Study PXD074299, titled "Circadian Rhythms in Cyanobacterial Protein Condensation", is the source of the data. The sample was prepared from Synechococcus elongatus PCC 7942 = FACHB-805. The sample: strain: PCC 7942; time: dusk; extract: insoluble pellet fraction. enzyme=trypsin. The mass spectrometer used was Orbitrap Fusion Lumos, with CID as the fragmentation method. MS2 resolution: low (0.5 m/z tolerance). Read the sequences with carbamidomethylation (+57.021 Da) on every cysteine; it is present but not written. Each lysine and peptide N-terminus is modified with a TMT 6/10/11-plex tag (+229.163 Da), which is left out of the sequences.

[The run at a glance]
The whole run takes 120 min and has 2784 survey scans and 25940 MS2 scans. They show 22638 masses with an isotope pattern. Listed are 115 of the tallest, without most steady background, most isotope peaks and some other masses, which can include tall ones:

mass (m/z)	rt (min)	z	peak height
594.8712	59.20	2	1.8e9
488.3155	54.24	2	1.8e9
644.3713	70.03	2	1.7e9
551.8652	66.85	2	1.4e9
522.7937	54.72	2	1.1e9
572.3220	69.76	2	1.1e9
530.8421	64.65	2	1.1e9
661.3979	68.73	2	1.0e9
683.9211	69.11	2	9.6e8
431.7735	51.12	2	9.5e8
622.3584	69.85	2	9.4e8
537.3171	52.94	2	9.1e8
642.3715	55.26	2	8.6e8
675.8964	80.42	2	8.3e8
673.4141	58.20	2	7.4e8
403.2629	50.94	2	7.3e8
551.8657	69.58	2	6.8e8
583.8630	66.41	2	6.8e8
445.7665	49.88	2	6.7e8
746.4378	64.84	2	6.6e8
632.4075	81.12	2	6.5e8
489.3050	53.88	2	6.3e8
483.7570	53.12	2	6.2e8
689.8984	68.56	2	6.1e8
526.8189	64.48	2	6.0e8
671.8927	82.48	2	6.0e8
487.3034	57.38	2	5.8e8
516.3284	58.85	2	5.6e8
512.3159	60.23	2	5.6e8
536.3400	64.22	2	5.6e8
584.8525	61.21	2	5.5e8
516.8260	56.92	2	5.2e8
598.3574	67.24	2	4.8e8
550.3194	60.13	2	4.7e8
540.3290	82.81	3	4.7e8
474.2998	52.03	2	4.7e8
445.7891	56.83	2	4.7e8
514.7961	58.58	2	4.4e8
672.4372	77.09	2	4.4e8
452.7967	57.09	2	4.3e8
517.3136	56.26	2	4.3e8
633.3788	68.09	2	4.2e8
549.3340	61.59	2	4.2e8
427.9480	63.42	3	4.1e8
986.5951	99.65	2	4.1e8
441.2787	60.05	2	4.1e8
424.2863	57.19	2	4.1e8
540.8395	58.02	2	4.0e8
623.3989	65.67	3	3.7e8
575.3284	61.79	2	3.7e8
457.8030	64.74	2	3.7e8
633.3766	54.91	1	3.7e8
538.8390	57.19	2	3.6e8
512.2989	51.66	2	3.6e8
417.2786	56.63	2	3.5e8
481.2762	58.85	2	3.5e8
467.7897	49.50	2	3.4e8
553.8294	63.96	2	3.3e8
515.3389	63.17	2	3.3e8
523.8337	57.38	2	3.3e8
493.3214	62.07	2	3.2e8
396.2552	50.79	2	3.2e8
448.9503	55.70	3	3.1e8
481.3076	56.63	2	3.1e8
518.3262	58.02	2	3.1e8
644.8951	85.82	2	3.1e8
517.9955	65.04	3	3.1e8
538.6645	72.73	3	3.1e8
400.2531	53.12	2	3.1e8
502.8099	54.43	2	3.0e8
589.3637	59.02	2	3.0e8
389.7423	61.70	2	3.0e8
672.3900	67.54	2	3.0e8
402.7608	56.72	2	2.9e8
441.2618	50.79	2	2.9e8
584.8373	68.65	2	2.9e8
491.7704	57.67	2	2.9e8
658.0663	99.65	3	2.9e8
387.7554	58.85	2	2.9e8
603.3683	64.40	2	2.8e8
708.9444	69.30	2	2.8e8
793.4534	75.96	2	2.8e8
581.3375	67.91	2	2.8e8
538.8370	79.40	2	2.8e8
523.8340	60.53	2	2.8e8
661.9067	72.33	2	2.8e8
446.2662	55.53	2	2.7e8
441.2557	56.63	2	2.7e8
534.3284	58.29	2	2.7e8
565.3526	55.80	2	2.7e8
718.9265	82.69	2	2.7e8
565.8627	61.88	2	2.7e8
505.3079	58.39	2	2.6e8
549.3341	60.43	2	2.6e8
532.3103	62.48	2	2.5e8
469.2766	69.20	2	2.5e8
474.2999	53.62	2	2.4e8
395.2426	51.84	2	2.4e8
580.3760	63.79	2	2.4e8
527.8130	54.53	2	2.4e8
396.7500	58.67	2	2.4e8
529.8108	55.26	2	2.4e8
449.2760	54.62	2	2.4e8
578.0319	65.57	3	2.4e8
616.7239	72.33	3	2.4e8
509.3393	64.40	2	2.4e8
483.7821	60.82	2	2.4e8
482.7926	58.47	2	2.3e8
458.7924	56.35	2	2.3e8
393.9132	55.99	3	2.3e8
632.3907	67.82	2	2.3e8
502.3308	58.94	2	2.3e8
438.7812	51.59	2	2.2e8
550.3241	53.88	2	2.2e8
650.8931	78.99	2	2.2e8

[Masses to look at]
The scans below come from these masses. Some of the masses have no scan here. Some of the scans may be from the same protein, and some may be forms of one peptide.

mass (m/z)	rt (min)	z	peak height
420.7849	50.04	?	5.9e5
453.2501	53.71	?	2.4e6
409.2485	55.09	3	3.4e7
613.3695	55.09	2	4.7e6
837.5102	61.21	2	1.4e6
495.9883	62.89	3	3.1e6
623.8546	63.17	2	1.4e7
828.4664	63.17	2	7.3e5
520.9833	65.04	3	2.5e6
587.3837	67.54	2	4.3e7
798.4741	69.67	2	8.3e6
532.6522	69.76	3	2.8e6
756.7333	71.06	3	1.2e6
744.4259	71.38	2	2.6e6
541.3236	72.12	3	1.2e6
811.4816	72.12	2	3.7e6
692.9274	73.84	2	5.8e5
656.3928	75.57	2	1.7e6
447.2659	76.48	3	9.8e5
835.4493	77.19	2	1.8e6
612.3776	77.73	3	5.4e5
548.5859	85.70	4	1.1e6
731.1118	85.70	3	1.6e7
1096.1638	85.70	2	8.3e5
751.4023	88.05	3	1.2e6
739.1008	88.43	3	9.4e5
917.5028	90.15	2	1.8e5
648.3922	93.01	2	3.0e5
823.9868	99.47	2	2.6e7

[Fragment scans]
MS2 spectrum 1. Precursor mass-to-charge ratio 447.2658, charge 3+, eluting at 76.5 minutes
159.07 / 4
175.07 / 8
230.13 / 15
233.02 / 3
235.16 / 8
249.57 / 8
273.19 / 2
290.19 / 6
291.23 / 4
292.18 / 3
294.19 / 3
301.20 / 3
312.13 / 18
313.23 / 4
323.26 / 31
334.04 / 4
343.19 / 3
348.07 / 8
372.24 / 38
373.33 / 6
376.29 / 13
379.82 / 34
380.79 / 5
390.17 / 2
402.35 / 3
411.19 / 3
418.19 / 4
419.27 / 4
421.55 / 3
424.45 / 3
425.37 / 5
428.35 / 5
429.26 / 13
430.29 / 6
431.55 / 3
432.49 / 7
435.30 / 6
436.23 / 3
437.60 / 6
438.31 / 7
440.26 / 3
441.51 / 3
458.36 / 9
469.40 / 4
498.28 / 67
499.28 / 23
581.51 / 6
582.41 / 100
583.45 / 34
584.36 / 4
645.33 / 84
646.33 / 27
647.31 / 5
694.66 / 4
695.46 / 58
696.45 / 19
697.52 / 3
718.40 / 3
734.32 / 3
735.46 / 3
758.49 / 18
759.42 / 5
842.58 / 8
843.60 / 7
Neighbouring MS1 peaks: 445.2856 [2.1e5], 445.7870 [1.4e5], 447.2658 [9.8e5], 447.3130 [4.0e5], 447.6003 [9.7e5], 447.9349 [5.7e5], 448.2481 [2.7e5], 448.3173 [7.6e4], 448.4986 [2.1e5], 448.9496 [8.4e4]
Ion assignments: 175.07 = y1 +R, 312.13 = y2 +H, 498.28 = y3 +W, 645.33 = y4 +F, 323.26 = y4++, 758.49 = y5 +L, 379.82 = y5++, 301.20 = b1 +A, 372.24 = b2 +A, 469.40 = b3 +P, 582.41 = b4 +I, 695.46 = b5 +L, 348.07 = b5++, 842.58 = b6 +F, 294.19 = y2-H2O, 273.19 = a1, 159.07 = immonium W, 373.33 = b2 iso1, 499.28 = y3 iso1, 646.33 = y4 iso1, 696.45 = b5 iso1, 759.42 = y5 iso1
Candidate sequences:
1. AAPILFWHR, 0.99
Protein: Deoxyribodipyrimidine photo-lyase (phr, P05327)

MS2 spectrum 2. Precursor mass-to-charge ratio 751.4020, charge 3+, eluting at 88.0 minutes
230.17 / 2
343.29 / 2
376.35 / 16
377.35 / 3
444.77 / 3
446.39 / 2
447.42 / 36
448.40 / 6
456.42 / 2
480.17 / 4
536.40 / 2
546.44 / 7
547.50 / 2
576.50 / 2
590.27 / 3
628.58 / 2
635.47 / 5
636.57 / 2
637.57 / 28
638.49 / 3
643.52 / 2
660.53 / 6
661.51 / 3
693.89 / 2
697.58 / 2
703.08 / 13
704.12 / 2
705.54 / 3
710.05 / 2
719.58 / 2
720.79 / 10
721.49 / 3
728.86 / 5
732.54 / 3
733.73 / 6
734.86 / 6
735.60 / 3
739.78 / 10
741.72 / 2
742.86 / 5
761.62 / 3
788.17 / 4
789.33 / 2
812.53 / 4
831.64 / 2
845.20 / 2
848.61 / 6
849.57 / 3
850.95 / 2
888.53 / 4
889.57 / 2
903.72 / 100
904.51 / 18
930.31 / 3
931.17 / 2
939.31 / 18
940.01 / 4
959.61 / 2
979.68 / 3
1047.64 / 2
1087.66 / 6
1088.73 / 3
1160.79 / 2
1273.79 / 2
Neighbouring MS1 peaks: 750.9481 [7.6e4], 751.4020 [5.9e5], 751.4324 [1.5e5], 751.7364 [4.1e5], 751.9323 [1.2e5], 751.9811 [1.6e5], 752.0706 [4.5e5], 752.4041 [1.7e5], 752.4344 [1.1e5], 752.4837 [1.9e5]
Ion assignments: 376.35 = y1 +K, 447.42 = y2 +A, 546.44 = y3 +V, 660.53 = y4 +N, 761.62 = y5 +T, 848.61 = y6 +S, 979.68 = y7 +M, 732.54 = y11++, 590.27 = b3 +CTV, 888.53 = b6 +AQV, 959.61 = b7 +A, 1087.66 = b8 +Q, 1273.79 = b9 +W, 637.57 = b9++, 703.08 = b10++ +M, 903.72 = b14++, 939.31 = b15++ +A, 377.35 = y1 iso1, 448.40 = y2 iso1, 547.50 = y3 iso1, 849.57 = y6 iso1, 889.57 = b6 iso1, 1088.73 = b8 iso1
Candidate sequences:
1. CTVAQVAQWMSTNVAK, 0.99
Protein: Dihydroorotase, multifunctional complex type (Synpcc7942_0488, Q31QZ9)

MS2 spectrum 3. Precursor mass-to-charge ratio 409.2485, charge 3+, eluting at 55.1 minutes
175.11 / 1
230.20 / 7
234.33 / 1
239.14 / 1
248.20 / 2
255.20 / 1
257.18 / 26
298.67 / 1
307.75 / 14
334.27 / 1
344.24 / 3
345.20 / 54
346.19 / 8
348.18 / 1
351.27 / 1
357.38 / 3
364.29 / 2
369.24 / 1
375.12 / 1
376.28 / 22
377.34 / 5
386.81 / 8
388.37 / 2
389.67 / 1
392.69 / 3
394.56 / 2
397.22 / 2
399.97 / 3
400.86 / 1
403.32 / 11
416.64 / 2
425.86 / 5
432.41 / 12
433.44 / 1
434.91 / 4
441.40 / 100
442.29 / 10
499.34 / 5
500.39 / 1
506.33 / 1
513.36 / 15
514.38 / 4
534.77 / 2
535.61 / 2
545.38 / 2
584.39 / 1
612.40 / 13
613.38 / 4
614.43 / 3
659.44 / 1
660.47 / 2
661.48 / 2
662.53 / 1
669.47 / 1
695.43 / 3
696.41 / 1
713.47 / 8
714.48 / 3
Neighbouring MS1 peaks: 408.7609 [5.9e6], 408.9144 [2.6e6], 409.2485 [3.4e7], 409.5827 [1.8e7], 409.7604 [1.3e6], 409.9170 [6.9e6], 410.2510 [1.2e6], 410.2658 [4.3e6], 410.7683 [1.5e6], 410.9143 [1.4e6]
Ion assignments: 376.28 = y1 +K, 513.36 = y2 +H, 257.18 = y2++, 307.75 = y3++ +T, 392.69 = y5++ +GL, 441.40 = y6++ +P, 345.20 = b1 +D, 499.34 = b3 +PG, 612.40 = b4 +L, 713.47 = b5 +T, 357.38 = b5++, 425.86 = b6++ +H, 432.41 = y6-H2O++, 695.43 = b5-H2O, 403.32 = precursor-H2O+++, 377.34 = y1 iso1, 500.39 = b3 iso1, 514.38 = y2 iso1, 613.38 = b4 iso1, 696.41 = b5-H2O iso1, 714.48 = b5 iso1
Candidate sequences:
1. DPGLTHK, 0.99
Protein: Dihydroorotase, multifunctional complex type (Synpcc7942_0488, Q31QZ9)

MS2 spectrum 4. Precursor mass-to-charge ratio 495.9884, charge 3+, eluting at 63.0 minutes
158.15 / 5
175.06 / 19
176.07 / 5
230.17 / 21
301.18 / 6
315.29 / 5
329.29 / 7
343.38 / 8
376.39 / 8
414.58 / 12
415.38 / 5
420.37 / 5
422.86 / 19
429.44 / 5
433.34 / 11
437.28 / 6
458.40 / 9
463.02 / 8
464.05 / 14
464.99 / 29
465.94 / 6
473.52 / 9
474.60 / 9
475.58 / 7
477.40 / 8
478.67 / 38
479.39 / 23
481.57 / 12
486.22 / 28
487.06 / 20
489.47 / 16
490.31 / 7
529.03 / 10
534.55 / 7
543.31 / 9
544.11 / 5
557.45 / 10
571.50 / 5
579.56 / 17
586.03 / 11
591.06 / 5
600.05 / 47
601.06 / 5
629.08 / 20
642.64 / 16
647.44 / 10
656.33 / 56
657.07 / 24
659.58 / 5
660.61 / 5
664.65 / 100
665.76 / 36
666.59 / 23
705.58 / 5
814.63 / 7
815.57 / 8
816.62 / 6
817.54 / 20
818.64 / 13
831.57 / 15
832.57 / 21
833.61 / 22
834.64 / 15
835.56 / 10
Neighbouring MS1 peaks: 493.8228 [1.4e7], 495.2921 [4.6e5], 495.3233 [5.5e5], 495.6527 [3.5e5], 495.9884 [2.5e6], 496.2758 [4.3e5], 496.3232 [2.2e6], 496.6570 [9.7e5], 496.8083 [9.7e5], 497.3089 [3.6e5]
Ion assignments: 175.06 = y1 +R, 529.03 = y8++, 579.56 = y9++ +T, 329.29 = b1 +V, 422.86 = b4++ +TGK, 543.31 = b7++ +PGS, 600.05 = b8++ +L, 656.33 = b9++ +L, 647.44 = b9-H2O++, 301.18 = a1
Candidate sequences:
1. VTGKPGSLLR, 0.98
Protein: Type 2 NADH dehydrogenase (Synpcc7942_0198, Q31RT9)

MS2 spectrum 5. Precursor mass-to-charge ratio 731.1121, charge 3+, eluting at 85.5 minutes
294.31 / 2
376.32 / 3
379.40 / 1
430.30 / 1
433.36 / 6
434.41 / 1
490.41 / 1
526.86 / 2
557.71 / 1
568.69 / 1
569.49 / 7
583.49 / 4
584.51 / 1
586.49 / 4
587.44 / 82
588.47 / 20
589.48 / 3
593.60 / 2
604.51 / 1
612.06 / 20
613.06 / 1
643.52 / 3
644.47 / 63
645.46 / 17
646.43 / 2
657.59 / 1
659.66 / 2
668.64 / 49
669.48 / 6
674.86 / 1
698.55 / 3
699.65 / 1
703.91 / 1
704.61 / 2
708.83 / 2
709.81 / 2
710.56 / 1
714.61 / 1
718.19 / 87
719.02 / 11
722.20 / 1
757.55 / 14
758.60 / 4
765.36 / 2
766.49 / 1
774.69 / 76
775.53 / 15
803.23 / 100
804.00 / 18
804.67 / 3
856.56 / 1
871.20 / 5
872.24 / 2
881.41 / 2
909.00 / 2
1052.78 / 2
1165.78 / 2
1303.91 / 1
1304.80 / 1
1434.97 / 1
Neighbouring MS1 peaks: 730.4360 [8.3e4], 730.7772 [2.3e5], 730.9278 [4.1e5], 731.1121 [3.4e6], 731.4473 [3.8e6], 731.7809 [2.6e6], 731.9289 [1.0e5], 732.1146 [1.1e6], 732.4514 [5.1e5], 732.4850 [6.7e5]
Ion assignments: 376.32 = y1 +K, 433.36 = y2 +G, 587.44 = y4 +PG, 644.47 = y5 +G, 757.55 = y6 +I, 804.67 = y14++, 698.55 = b4, 1052.78 = b7 +PEQ, 1165.78 = b8 +I, 583.49 = b8++, 612.06 = b9++ +G, 668.64 = b10++ +L, 718.19 = b11++ +V, 774.69 = b12++ +I, 803.23 = b13++ +G, 569.49 = y4-H2O, 708.83 = b11-H2O++, 871.20 = b15-H2O++, 434.41 = y2 iso1, 588.47 = y4 iso1, 645.46 = y5 iso1, 699.65 = b4 iso1, 758.60 = y6 iso1
Candidate sequences:
1. IQINPEQIGLVIGPGGK, 0.99
Protein: Polyribonucleotide nucleotidyltransferase (pnp, Q31KE9)

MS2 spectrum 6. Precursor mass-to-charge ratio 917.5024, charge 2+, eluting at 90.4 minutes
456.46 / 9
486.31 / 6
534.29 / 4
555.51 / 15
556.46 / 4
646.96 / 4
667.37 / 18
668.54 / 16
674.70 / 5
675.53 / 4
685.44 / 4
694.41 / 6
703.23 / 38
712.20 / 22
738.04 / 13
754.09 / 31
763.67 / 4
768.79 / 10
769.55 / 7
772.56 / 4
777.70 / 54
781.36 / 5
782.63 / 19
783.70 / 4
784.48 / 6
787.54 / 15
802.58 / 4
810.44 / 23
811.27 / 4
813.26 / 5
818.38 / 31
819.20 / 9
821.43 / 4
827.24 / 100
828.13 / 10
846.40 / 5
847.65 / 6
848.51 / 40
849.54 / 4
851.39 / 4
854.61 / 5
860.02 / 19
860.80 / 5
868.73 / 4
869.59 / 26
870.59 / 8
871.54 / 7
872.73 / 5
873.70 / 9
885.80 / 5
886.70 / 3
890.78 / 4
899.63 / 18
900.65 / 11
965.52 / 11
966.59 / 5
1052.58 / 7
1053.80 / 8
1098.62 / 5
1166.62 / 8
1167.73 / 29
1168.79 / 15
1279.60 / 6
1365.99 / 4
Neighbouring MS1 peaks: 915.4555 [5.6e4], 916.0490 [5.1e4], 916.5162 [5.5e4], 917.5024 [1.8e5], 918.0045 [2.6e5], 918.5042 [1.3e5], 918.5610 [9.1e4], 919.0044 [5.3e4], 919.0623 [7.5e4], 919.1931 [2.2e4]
Ion assignments: 667.37 = y6, 781.36 = y7 +N, 965.52 = y9 +PS, 1052.58 = y10 +S, 1166.62 = y11 +N, 1279.60 = y12 +L, 456.46 = b2 +LL, 555.51 = b3 +V, 668.54 = b4 +L, 782.63 = b5 +N, 869.59 = b6 +S, 1053.80 = b8 +PS, 1167.73 = b9 +N, 1365.99 = b11 +PT, 851.39 = y8-NH3, 556.46 = b3 iso1, 783.70 = b5 iso1, 870.59 = b6 iso1, 1168.79 = b9 iso1
Candidate sequences:
1. LLVLNSPSNPTGMVY, 0.99
Protein: Aminotransferase (Synpcc7942_2545, Q31K44)

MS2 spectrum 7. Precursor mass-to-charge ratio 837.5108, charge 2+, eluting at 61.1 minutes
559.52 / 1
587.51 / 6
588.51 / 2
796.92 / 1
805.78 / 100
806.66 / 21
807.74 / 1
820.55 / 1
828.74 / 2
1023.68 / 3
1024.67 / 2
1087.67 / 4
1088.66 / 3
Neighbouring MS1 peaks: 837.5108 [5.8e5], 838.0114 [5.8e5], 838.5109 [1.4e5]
Ion assignments: 1087.67 = y11, 587.51 = b1 +K, 559.52 = a1, 828.74 = precursor-H2O++, 588.51 = b1 iso1, 1088.66 = y11 iso1
Candidate sequences:
1. KPVSGAAM[Oxidation]GLIR, 0.60
Protein: Polyribonucleotide nucleotidyltransferase (pnp, Q31KE9), if the peptide is right

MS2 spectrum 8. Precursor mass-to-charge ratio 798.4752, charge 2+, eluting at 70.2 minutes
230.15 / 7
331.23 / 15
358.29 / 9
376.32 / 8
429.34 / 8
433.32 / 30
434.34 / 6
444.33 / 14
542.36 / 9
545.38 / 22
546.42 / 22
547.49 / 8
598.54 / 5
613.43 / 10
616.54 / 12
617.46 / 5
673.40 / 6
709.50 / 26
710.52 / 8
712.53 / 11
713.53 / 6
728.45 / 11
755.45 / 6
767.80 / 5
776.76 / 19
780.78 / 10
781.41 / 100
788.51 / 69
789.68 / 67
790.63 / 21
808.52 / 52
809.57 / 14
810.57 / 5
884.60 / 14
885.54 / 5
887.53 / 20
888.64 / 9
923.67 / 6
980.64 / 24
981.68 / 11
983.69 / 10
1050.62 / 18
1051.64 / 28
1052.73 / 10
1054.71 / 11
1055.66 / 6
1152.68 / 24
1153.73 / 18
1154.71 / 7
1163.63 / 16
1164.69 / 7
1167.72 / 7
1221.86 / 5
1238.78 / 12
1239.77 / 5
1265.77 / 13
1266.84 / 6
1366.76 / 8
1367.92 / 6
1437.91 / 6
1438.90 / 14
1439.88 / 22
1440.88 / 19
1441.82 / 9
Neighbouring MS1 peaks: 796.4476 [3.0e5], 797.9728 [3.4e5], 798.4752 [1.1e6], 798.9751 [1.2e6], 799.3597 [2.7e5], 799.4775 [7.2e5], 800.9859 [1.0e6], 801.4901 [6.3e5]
Ion assignments: 376.32 = y1 +K, 433.32 = y2 +G, 546.42 = y3 +I, 709.50 = y4 +Y, 808.52 = y5 +V, 923.67 = y6 +D, 980.64 = y7 +G, 1051.64 = y8 +A, 1152.68 = y9 +T, 1265.77 = y10 +I, 331.23 = b1 +T, 444.33 = b2 +I, 545.38 = b3 +T, 616.54 = b4 +A, 673.40 = b5 +G, 788.51 = b6 +D, 887.53 = b7 +V, 1050.62 = b8 +Y, 1163.63 = b9 +I, 358.29 = y1-H2O, 598.54 = b4-H2O, 434.34 = y2 iso1, 547.49 = y3 iso1, 617.46 = b4 iso1, 710.52 = y4 iso1, 809.57 = y5 iso1, 888.64 = b7 iso1, 981.68 = y7 iso1, 1052.73 = y8 iso1, 1153.73 = y9 iso1, 1164.69 = b9 iso1, 1266.84 = y10 iso1
Candidate sequences:
1. TITAGDVYIGK, 0.99
Protein: Polyribonucleotide nucleotidyltransferase (pnp, Q31KE9)

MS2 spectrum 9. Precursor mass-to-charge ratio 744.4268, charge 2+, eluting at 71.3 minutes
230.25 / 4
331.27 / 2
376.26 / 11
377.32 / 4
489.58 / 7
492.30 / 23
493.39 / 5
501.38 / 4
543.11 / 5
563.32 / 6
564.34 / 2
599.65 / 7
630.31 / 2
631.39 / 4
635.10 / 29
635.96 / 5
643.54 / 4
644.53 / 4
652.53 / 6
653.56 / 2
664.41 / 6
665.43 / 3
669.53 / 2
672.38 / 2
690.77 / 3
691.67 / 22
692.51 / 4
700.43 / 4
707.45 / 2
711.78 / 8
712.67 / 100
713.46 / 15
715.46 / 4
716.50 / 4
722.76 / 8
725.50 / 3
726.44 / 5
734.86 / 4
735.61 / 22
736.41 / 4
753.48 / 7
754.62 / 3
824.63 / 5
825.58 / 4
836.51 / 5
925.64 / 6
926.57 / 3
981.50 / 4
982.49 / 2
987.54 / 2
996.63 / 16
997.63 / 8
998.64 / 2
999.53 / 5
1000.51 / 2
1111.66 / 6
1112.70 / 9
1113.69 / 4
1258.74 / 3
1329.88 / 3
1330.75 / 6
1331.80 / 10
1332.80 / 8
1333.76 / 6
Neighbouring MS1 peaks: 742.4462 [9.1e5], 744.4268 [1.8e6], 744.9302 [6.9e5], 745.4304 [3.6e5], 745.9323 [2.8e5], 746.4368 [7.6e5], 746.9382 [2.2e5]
Ion assignments: 376.26 = y1 +K, 652.53 = y3 +YI, 753.48 = y4 +T, 824.63 = y5 +A, 925.64 = y6 +T, 996.63 = y7 +A, 1111.66 = y8 +D, 492.30 = b2 +FD, 563.32 = b3 +A, 664.41 = b4 +T, 836.51 = b6 +AT, 999.53 = b7 +Y, 1112.70 = b8 +I, 981.50 = b7-H2O, 707.45 = a5, 735.61 = precursor-H2O++, 493.39 = b2 iso1, 564.34 = b3 iso1, 653.56 = y3 iso1, 665.43 = b4 iso1, 754.62 = y4 iso1, 825.58 = y5 iso1, 926.57 = y6 iso1, 982.49 = b7-H2O iso1, 997.63 = y7 iso1, 1000.51 = b7 iso1, 1113.69 = b8 iso1
Candidate sequences:
1. FDATATYIK, 0.99
Protein: Deoxyribodipyrimidine photo-lyase (phr, P05327)

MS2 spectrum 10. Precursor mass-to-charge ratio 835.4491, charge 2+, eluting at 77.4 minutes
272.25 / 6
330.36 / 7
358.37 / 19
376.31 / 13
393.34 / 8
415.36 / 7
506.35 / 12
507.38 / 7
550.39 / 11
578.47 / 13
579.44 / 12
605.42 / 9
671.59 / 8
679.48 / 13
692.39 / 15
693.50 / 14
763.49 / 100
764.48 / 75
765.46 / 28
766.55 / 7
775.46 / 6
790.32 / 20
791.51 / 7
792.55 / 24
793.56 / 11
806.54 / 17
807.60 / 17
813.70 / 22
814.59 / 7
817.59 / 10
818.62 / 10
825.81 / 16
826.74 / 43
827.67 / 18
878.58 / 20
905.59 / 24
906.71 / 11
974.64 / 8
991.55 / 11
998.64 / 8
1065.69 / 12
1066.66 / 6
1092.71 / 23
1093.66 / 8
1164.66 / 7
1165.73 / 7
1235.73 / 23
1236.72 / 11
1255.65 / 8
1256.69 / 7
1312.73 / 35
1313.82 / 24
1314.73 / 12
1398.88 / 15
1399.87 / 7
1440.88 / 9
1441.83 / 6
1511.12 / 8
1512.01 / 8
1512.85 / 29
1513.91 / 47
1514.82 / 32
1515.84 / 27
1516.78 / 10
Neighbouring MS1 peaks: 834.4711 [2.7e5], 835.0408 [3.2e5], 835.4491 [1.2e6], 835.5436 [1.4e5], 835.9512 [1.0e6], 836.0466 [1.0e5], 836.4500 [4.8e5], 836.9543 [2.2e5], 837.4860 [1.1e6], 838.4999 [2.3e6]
Ion assignments: 272.25 = y2 +PR, 506.35 = y4 +AY, 605.42 = y5 +V, 765.46 = y6 +C, 878.58 = y7 +L, 991.55 = y8 +L, 1092.71 = y9 +T, 1255.65 = y10 +Y, 1312.73 = y11 +G, 358.37 = b1 +Q, 415.36 = b2 +G, 578.47 = b3 +Y, 679.48 = b4 +T, 792.55 = b5 +L, 905.59 = b6 +L, 1065.69 = b7 +C, 1164.66 = b8 +V, 1235.73 = b9 +A, 1398.88 = b10 +Y, 974.64 = y8-NH3, 775.46 = b5-NH3, 330.36 = a1, 550.39 = a3, 826.74 = precursor-H2O++, 766.55 = y6 iso1, 793.56 = b5 iso1, 906.71 = b6 iso1, 1066.66 = b7 iso1, 1093.66 = y9 iso1, 1236.72 = b9 iso1, 1256.69 = y10 iso1, 1313.82 = y11 iso1, 1399.87 = b10 iso1
Candidate sequences:
1. QGYTLLCVAYPR, 0.99
Protein: Ferredoxin-2 (petF2, P08451)

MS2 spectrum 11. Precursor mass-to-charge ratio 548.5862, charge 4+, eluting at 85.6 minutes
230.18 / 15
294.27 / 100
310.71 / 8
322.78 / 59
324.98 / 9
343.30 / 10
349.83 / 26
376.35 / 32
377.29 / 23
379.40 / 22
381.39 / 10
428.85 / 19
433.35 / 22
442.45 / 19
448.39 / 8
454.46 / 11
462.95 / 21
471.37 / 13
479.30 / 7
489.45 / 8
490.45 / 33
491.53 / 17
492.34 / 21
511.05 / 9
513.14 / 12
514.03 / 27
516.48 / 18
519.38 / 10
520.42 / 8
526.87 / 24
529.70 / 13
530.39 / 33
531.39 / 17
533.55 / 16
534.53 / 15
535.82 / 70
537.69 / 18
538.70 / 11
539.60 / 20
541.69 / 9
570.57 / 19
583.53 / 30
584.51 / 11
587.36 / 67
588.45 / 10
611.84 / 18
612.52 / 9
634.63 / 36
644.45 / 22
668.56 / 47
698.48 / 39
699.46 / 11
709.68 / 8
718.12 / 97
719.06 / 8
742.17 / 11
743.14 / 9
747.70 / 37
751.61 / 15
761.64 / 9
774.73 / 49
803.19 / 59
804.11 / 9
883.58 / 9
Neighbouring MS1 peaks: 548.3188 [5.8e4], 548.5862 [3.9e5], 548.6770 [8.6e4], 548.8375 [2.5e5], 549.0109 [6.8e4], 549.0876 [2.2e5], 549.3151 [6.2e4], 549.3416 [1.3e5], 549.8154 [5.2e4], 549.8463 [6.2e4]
Same neutral mass as scan 5, at another charge and at about the same time. Shared peaks include that scan's b10++, b11++, b12++, b13++, y1, y2, y4 and y5.
Ion assignments: 376.35 = y1 +K, 433.35 = y2 +G, 490.45 = y3 +G, 587.36 = y4 +P, 294.27 = y4++, 644.45 = y5 +G, 322.78 = y5++, 379.40 = y6++ +I, 428.85 = y7++ +V, 514.03 = y9++ +GL, 570.57 = y10++ +I, 634.63 = y11++ +Q, 747.70 = y13++ +PE, 343.30 = b1 +I, 471.37 = b2 +Q, 698.48 = b4 +IN, 583.53 = b8++, 611.84 = b9++ +G, 668.56 = b10++ +L, 718.12 = b11++ +V, 774.73 = b12++ +I, 803.19 = b13++ +G, 588.45 = y4 iso1, 699.46 = b4 iso1
Candidate sequences:
1. IQINPEQIGLVIGPGGK, 0.99
Protein: Polyribonucleotide nucleotidyltransferase (pnp, Q31KE9)

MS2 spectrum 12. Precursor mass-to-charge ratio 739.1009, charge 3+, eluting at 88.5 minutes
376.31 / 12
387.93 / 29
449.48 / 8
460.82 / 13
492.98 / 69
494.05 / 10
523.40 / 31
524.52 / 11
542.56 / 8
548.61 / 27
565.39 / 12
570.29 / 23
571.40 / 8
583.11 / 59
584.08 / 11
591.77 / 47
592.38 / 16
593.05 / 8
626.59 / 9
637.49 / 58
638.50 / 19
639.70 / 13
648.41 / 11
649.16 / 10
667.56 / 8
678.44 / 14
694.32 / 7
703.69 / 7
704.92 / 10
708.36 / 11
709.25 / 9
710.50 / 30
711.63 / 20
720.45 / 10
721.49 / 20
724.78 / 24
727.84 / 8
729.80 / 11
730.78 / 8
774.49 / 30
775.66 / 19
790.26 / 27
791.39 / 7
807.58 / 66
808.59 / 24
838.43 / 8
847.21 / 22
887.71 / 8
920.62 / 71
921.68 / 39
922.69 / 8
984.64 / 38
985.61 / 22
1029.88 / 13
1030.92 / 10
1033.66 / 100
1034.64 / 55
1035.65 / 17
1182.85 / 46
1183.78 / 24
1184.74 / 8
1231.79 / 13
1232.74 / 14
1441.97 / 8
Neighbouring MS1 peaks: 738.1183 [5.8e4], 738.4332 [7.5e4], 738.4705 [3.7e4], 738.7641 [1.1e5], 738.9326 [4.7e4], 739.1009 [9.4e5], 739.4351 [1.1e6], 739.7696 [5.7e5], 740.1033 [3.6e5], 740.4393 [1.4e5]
Ion assignments: 376.31 = y1 +K, 523.40 = y2 +F, 637.49 = y3 +N, 774.49 = y4 +H, 387.93 = y4++, 887.71 = y5 +L, 984.64 = y6 +P, 492.98 = y6++, 1182.85 = y8 +PT, 591.77 = y8++, 648.41 = y9++ +L, 704.92 = y10++ +L, 565.39 = b3 +ATY, 678.44 = b4 +L, 807.58 = b5 +E, 1033.66 = b7 +LL, 1231.79 = b9 +PT, 1441.97 = b11 +PL, 721.49 = b11++, 790.26 = b12++ +H, 847.21 = b13++ +N, 920.62 = b6 or b14++, 524.52 = y2 iso1, 638.50 = y3 iso1, 775.66 = y4 iso1, 808.59 = b5 iso1, 985.61 = y6 iso1, 1034.64 = b7 iso1, 1183.78 = y8 iso1
Candidate sequences:
1. ATYLELLPTPLHNFK, 0.99
Protein: Type 2 NADH dehydrogenase (Synpcc7942_0198, Q31RT9)

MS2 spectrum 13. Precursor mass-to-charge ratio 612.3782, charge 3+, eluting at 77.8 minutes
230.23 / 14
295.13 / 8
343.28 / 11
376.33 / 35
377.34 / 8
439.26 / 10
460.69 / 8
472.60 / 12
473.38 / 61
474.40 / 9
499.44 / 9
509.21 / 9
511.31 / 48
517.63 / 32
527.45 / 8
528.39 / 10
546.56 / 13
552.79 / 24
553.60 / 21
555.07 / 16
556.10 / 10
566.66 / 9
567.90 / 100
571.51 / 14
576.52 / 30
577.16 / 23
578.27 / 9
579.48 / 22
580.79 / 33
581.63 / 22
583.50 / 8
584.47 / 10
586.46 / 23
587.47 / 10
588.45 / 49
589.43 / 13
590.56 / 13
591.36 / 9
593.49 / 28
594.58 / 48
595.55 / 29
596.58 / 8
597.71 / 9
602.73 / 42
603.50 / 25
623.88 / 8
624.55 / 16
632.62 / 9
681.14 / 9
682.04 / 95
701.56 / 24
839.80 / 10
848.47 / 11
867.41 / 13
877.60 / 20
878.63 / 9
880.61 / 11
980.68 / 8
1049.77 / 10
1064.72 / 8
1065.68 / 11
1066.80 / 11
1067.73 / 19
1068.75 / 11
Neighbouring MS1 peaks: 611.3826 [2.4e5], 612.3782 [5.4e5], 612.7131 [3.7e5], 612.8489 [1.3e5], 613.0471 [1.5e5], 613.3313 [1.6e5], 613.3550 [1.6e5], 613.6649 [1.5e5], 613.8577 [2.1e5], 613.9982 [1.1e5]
Ion assignments: 376.33 = y1 +K, 473.38 = y2 +P, 588.45 = y3 +D, 295.13 = y3++, 701.56 = y4 +I, 511.31 = b7++, 567.90 = b8++ +L, 624.55 = b9++ +I, 682.04 = b10++ +D, 377.34 = y1 iso1, 474.40 = y2 iso1, 589.43 = y3 iso1
Candidate sequences:
1. HYPAPIILIDPK, 0.90
Protein: Type 2 NADH dehydrogenase (Synpcc7942_0198, Q31RT9)

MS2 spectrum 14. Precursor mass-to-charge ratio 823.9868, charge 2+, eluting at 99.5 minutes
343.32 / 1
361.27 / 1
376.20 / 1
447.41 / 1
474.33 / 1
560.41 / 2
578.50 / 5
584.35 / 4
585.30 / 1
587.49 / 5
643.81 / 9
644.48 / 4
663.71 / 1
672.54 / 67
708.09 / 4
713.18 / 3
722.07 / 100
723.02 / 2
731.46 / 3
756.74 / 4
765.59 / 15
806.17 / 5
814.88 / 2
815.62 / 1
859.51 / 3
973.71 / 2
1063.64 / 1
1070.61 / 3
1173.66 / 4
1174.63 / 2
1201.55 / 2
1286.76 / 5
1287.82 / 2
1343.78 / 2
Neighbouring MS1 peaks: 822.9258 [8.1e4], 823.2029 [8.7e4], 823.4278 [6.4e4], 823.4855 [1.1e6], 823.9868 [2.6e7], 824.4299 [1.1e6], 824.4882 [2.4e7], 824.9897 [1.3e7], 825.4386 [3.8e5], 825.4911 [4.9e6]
Ion assignments: 474.33 = y5, 587.49 = y6 +L, 584.35 = b3 +LQL, 731.46 = b4 +F, 859.51 = b5 +Q, 1173.66 = b8 +NSL, 1343.78 = b10 +LG, 765.59 = b12++ +VS, 643.81 = y12-H2O++ or b9++, 585.30 = b3 iso1, 1174.63 = b8 iso1
Candidate sequences:
1. LQLFQNSLLGVSV, 0.90
Protein: Aminotransferase (Synpcc7942_2545, Q31K44)

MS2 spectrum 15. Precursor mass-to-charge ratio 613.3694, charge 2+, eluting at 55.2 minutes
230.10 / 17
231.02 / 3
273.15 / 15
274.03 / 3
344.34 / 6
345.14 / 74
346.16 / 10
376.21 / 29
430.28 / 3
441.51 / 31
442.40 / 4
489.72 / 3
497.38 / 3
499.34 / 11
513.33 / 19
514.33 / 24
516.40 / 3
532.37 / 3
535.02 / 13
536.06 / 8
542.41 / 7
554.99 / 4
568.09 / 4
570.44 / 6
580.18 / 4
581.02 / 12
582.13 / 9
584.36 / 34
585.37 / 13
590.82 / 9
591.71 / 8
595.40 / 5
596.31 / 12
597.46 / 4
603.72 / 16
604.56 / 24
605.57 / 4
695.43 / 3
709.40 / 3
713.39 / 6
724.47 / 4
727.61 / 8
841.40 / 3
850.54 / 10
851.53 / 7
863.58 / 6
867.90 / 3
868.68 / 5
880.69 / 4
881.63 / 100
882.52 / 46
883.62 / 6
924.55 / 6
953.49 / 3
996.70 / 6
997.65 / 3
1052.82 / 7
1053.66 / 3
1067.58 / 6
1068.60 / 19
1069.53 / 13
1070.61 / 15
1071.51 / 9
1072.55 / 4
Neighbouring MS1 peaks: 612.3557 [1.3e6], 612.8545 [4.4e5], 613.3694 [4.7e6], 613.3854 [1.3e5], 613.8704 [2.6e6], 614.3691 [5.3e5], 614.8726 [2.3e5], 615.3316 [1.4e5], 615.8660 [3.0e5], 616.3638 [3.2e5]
The same neutral mass as scan 3, at another charge and at about the same time. Shared peaks include that scan's b1, b3, b5, y1, y2 and y6++.
Ion assignments: 376.21 = y1 +K, 513.33 = y2 +H, 727.61 = y4 +LT, 881.63 = y6 +PG, 441.51 = y6++, 345.14 = b1 +D, 499.34 = b3 +PG, 713.39 = b5 +LT, 850.54 = b6 +H, 596.31 = y3-H2O, 709.40 = y4-H2O, 863.58 = y6-H2O, 695.43 = b5-H2O, 604.56 = precursor-H2O++, 851.53 = b6 iso1, 882.52 = y6 iso1
Candidate sequences:
1. DPGLTHK, 0.98
Protein: Dihydroorotase, multifunctional complex type (Synpcc7942_0488, Q31QZ9)

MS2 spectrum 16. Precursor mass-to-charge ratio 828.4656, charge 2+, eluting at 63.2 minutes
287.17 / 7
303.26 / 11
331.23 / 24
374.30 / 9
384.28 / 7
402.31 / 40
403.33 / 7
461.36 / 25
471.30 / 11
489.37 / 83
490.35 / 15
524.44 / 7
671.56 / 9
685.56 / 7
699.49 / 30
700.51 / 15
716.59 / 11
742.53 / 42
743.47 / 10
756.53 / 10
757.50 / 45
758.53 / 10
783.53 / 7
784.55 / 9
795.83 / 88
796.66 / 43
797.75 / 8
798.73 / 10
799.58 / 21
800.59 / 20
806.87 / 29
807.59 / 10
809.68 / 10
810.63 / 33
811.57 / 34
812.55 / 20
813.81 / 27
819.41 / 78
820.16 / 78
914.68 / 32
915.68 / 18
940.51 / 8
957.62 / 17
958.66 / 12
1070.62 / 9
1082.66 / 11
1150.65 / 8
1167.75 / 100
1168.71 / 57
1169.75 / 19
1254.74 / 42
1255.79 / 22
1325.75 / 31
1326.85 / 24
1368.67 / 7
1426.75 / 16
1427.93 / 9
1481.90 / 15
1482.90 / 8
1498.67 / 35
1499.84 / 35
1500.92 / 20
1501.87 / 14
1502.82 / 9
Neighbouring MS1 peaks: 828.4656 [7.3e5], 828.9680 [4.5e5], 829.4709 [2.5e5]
Ion assignments: 742.53 = y7, 957.62 = y9 +QS, 1070.62 = y10 +L, 1167.75 = y11 +P, 1254.74 = y12 +S, 1325.75 = y13 +A, 331.23 = b1 +T, 402.31 = b2 +A, 489.37 = b3 +S, 699.49 = b5 +PL, 914.68 = b7 +QS, 1082.66 = b9 +PA, 1368.67 = b12 +SQA, 1481.90 = b13 +L, 940.51 = y9-NH3, 1150.65 = y11-NH3, 384.28 = b2-H2O, 471.30 = b3-H2O, 809.68 = b6-H2O, 303.26 = a1, 374.30 = a2, 461.36 = a3, 671.56 = a5, 799.58 = a6, 819.41 = precursor-H2O++, 403.33 = b2 iso1, 490.35 = b3 iso1, 700.51 = b5 iso1, 743.47 = y7 iso1, 915.68 = b7 iso1, 958.66 = y9 iso1, 1168.71 = y11 iso1, 1255.79 = y12 iso1, 1326.85 = y13 iso1, 1482.90 = b13 iso1
Candidate sequences:
1. TASPLQSPASQALR, 0.99
Protein: Uncharacterized protein (Synpcc7942_1437, Q31NA2)

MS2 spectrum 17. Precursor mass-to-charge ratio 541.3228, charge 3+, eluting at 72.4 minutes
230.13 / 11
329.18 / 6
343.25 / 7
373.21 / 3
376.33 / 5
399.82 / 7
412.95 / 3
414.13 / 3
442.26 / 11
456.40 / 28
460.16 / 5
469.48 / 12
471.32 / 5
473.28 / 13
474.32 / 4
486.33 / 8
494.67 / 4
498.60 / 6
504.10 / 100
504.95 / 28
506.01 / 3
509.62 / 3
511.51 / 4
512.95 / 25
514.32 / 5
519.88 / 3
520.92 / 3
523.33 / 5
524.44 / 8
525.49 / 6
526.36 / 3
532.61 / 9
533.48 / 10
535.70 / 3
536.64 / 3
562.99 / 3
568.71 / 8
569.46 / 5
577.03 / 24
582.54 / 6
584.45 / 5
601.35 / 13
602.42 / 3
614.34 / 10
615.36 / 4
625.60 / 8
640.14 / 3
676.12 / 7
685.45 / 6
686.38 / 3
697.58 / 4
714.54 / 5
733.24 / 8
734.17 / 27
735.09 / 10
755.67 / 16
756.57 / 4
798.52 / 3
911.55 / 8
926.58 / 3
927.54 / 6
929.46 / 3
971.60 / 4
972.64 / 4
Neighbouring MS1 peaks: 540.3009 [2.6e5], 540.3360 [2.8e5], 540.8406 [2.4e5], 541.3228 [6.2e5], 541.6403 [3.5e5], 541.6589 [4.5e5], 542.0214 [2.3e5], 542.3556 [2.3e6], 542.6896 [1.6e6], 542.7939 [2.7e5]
Ion assignments: 373.21 = y3 +TPR, 486.33 = y4 +I, 614.34 = y6 +GA, 685.45 = y7 +A, 798.52 = y8 +L, 399.82 = y8++, 926.58 = y9 +Q, 471.32 = b2 +LQ, 469.48 = b6++, 533.48 = b8++ +AG, 625.60 = b10++ +AI, 615.36 = y6 iso1, 686.38 = y7 iso1
Candidate sequences:
1. LQPQQLAGAITPR, 0.90
Protein: Aminotransferase (Synpcc7942_2545, Q31K44)

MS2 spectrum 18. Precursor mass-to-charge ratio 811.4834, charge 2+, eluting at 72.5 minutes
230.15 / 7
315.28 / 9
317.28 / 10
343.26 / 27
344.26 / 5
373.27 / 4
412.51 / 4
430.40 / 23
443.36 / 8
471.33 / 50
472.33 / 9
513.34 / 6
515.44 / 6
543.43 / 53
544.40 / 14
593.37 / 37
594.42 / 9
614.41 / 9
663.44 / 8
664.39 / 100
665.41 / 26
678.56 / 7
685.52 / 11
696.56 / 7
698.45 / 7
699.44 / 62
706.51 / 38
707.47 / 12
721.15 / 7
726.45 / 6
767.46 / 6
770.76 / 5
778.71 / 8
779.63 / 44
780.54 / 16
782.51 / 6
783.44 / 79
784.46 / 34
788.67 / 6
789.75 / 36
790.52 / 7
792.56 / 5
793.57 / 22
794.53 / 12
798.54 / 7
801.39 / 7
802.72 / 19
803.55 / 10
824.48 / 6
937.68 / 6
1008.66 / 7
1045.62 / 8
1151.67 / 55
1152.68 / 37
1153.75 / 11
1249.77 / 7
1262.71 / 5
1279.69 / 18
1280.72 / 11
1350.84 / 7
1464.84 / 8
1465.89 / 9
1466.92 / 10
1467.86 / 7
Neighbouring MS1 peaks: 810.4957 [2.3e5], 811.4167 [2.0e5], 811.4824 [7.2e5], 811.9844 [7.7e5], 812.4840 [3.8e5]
The same neutral mass as scan 17, at another charge and at about the same time. The peaks in common include that scan's b2, y3, y6, y7 and y8.
Ion assignments: 373.27 = y3 +TPR, 614.41 = y6 +GAI, 685.52 = y7 +A, 798.54 = y8 +L, 1151.67 = y11 +PQQ, 1279.69 = y12 +Q, 343.26 = b1 +L, 471.33 = b2 +Q, 696.56 = b4 +PQ, 824.48 = b5 +Q, 937.68 = b6 +L, 1008.66 = b7 +A, 1249.77 = b10 +GAI, 1350.84 = b11 +T, 1262.71 = y12-NH3, 678.56 = b4-H2O, 315.28 = a1, 443.36 = a2, 802.72 = precursor-H2O++, 472.33 = b2 iso1, 1152.68 = y11 iso1, 1280.72 = y12 iso1
Candidate sequences:
1. LQPQQLAGAITPR, 0.99
Protein: Aminotransferase (Synpcc7942_2545, Q31K44)

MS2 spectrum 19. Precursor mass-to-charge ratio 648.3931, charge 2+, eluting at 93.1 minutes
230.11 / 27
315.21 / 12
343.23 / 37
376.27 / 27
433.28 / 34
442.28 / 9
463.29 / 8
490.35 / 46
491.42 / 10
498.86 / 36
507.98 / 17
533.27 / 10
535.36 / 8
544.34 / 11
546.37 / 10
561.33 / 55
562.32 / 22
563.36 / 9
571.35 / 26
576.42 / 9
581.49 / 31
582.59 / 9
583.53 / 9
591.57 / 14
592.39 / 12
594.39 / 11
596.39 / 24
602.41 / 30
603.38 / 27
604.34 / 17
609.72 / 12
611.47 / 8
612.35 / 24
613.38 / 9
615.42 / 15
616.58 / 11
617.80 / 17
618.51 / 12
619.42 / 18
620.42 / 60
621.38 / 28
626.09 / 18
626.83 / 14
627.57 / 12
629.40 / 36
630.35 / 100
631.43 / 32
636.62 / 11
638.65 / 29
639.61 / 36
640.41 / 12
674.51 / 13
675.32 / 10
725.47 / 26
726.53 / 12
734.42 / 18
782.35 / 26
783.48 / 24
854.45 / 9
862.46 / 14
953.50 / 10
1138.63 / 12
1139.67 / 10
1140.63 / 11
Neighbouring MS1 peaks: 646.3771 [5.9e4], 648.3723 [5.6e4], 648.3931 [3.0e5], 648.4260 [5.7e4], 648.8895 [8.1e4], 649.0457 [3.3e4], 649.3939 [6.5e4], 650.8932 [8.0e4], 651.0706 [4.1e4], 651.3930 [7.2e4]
Ion assignments: 376.27 = y1 +K, 620.42 = y3 +ML, 953.50 = y6 +FAD, 343.23 = b1 +L, 490.35 = b2 +F, 561.33 = b3 +A, 602.41 = y3-H2O, 315.21 = a1, 533.27 = a3, 639.61 = precursor-H2O++, 491.42 = b2 iso1, 562.32 = b3 iso1, 621.38 = y3 iso1
Candidate sequences:
1. LFADMLK, 0.80
Protein: succinate dehydrogenase (Synpcc7942_0641, Q31QJ6), if the peptide is right

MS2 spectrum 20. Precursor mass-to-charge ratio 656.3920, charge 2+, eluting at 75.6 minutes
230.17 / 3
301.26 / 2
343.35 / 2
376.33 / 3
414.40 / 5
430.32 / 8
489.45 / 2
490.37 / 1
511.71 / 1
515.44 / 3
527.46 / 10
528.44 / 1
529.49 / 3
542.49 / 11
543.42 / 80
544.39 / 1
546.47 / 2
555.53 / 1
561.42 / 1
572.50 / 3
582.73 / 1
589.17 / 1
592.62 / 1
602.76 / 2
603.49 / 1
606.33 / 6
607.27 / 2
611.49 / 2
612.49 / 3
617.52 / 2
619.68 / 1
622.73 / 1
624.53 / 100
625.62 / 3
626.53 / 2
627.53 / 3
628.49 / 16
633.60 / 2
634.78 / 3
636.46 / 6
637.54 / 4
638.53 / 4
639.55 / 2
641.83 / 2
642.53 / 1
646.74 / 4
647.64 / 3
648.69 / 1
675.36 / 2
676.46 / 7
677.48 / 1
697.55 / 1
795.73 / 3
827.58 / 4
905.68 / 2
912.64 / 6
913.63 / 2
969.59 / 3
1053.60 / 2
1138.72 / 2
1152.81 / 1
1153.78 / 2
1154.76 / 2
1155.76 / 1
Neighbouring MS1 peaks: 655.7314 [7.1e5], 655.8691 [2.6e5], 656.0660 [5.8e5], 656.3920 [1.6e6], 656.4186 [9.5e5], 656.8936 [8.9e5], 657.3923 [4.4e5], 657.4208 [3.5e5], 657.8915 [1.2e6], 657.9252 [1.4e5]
Ion assignments: 376.33 = y1 +K, 636.46 = y3 +M[Oxidation]L, 969.59 = y6 +FAD, 343.35 = b1 +L, 676.46 = b4 +FAD, 543.42 = b3-H2O, 544.39 = b3-H2O iso1, 677.48 = b4 iso1
Candidate sequences:
1. LFADM[Oxidation]LK, 0.99
Protein: succinate dehydrogenase (Synpcc7942_0641, Q31QJ6)

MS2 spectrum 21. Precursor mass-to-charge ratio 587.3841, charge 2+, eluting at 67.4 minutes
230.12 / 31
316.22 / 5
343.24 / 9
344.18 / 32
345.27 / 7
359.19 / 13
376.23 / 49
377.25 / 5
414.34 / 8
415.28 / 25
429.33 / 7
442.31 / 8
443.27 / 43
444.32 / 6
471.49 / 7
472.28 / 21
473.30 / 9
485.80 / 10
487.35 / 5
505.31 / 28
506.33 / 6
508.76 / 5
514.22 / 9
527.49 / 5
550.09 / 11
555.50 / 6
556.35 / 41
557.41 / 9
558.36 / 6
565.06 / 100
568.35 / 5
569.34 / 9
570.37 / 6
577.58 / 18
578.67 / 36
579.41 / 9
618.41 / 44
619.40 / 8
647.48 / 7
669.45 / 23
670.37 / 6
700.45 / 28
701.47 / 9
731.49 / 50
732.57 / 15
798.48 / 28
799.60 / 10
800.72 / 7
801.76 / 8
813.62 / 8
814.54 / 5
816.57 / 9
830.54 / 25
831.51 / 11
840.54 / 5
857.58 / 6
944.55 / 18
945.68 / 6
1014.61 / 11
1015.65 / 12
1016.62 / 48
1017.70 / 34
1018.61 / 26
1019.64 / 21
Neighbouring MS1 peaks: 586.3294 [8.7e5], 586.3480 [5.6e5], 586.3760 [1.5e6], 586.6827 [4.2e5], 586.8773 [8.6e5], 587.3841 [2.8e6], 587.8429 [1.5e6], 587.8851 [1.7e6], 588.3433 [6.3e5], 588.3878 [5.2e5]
Ion assignments: 376.23 = y1 +K, 505.31 = y2 +E, 647.48 = y4 +AA, 343.24 = b1 +L, 414.34 = b2 +A, 527.49 = b3 +I, 669.45 = b5 +AA, 798.48 = b6 +E, 359.19 = y1-NH3, 487.35 = y2-H2O, 578.67 = precursor-H2O++, 377.25 = y1 iso1, 506.33 = y2 iso1, 670.37 = b5 iso1, 799.60 = b6 iso1
Candidate sequences:
1. LAIAAEK, 0.40
Protein: Dihydroorotase, multifunctional complex type (Synpcc7942_0488, Q31QZ9), if the peptide is right

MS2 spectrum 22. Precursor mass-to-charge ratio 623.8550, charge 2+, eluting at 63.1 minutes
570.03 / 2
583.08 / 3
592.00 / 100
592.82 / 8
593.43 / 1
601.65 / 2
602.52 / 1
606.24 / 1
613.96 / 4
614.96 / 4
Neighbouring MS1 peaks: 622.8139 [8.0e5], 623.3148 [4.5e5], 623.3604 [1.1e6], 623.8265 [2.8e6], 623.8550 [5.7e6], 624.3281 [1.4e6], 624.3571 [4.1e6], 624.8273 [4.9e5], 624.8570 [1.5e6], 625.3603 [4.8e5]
Ion assignments: no assignments
Candidate sequences:
1. M[Oxidation]LEAIATPR, 0.60
Protein: Polyribonucleotide nucleotidyltransferase (pnp, Q31KE9), if the peptide is right

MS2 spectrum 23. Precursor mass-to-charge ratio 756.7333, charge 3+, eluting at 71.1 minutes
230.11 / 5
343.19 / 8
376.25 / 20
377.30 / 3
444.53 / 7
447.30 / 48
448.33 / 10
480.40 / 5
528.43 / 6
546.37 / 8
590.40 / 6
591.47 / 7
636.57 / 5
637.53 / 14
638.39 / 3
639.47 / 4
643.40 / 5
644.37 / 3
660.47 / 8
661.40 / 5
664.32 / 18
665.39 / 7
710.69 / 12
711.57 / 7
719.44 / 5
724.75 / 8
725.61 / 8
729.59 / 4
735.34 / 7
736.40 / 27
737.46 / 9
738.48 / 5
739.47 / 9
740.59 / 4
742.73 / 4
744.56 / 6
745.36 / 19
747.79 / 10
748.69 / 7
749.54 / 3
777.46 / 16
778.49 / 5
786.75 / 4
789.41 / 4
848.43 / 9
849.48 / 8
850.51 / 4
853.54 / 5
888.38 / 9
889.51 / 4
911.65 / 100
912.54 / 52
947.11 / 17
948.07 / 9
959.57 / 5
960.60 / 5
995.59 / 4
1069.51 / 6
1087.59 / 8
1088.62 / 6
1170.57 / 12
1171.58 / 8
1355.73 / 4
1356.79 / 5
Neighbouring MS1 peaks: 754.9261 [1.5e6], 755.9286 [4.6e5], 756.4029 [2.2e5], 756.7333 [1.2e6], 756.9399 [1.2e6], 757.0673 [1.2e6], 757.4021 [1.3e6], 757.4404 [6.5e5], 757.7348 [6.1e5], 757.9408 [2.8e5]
Compared with scan 2, this peptide measures about 15.99 Da heavier. Shared peaks include that scan's b7, b8, b9++, y1, y2, y3, y4 and y6. Moved by the same mass, divided by the ion's charge: that scan's b10++ to 710.69, b14++ to 911.65, b15++ to 947.11, y7 to 995.59.
Ion assignments: 376.25 = y1 +K, 447.30 = y2 +A, 546.37 = y3 +V, 660.47 = y4 +N, 848.43 = y6 +ST, 995.59 = y7 +M[Oxidation], 591.47 = y8++ +W, 590.40 = b3 +CTV, 789.41 = b5 +AQ, 888.38 = b6 +V, 959.57 = b7 +A, 1087.59 = b8 +Q, 637.53 = b9++ +W, 710.69 = b10++ +M[Oxidation], 911.65 = b14++, 947.11 = b15++ +A, 528.43 = y3-H2O, 1069.51 = b8-H2O, 745.36 = b11-H2O++, 377.30 = y1 iso1, 448.33 = y2 iso1, 1088.62 = b8 iso1
Candidate sequences:
1. CTVAQVAQWM[Oxidation]STNVAK, 0.99
Protein: Dihydroorotase, multifunctional complex type (Synpcc7942_0488, Q31QZ9)

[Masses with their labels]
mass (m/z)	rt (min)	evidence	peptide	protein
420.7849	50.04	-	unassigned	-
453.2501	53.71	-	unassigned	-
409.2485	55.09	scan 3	DPGLTHK	Dihydroorotase, multifunctional complex type (Q31QZ9)
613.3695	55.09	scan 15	DPGLTHK	Dihydroorotase, multifunctional complex type (Q31QZ9)
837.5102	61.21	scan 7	KPVSGAAM[Oxidation]GLIR (uncertain)	pnp, if the peptide is right
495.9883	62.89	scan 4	VTGKPGSLLR	Type 2 NADH dehydrogenase (Q31RT9)
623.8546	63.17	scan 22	M[Oxidation]LEAIATPR (uncertain)	pnp, if the peptide is right
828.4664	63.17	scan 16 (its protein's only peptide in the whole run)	TASPLQSPASQALR	Uncharacterized protein (Q31NA2) (rests on one peptide)
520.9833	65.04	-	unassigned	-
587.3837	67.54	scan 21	LAIAAEK (only a guess)	Dihydroorotase, multifunctional complex type (Q31QZ9), if the peptide is right
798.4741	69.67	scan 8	TITAGDVYIGK	pnp
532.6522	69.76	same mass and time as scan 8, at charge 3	TITAGDVYIGK	pnp
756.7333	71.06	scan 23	CTVAQVAQWM[Oxidation]STNVAK	Dihydroorotase, multifunctional complex type (Q31QZ9)
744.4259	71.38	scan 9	FDATATYIK	phr
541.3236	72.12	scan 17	LQPQQLAGAITPR	Aminotransferase (Q31K44)
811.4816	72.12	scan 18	LQPQQLAGAITPR	Aminotransferase (Q31K44)
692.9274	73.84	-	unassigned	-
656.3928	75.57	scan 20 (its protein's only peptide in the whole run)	LFADM[Oxidation]LK	succinate dehydrogenase (Q31QJ6) (rests on one peptide)
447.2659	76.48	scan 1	AAPILFWHR	phr
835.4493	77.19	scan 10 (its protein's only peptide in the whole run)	QGYTLLCVAYPR	petF2 (rests on one peptide)
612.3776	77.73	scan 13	HYPAPIILIDPK	Type 2 NADH dehydrogenase (Q31RT9)
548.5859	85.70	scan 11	IQINPEQIGLVIGPGGK	pnp
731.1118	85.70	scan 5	IQINPEQIGLVIGPGGK	pnp
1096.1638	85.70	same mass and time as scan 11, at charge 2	IQINPEQIGLVIGPGGK	pnp
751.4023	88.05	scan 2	CTVAQVAQWMSTNVAK	Dihydroorotase, multifunctional complex type (Q31QZ9)
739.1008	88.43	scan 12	ATYLELLPTPLHNFK	Type 2 NADH dehydrogenase (Q31RT9)
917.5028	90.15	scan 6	LLVLNSPSNPTGMVY	Aminotransferase (Q31K44)
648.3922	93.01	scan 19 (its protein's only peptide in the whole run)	LFADMLK (uncertain)	succinate dehydrogenase (Q31QJ6), if the peptide is right (rests on one peptide)
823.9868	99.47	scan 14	LQLFQNSLLGVSV	Aminotransferase (Q31K44)

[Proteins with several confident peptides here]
- Scans 1 and 9: 2 peptides of Deoxyribodipyrimidine photo-lyase (phr, P05327). These scans cover residues 2-10 and 415-423 of its 484 residues.
- Scans 2, 3, 15 and 23: 2 peptides of Dihydroorotase, multifunctional complex type (Synpcc7942_0488, Q31QZ9). These scans cover residues 67-73 and 343-358 of its 442 residues. Scan 21 may belong here too.
- Scans 4, 12 and 13: 3 peptides of Type 2 NADH dehydrogenase (Synpcc7942_0198, Q31RT9). These scans cover residues 31-42, 379-388 and 390-404 of its 478 residues.
- Scans 5, 8 and 11: 2 peptides of Polyribonucleotide nucleotidyltransferase (pnp, Q31KE9). These scans cover residues 567-583 and 627-637 of its 716 residues. Scans 7 and 22 may belong here too.
- Scans 6, 14, 17 and 18: 3 peptides of Aminotransferase (Synpcc7942_2545, Q31K44). These scans cover residues 151-163, 166-180 and 380-392 of its 392 residues.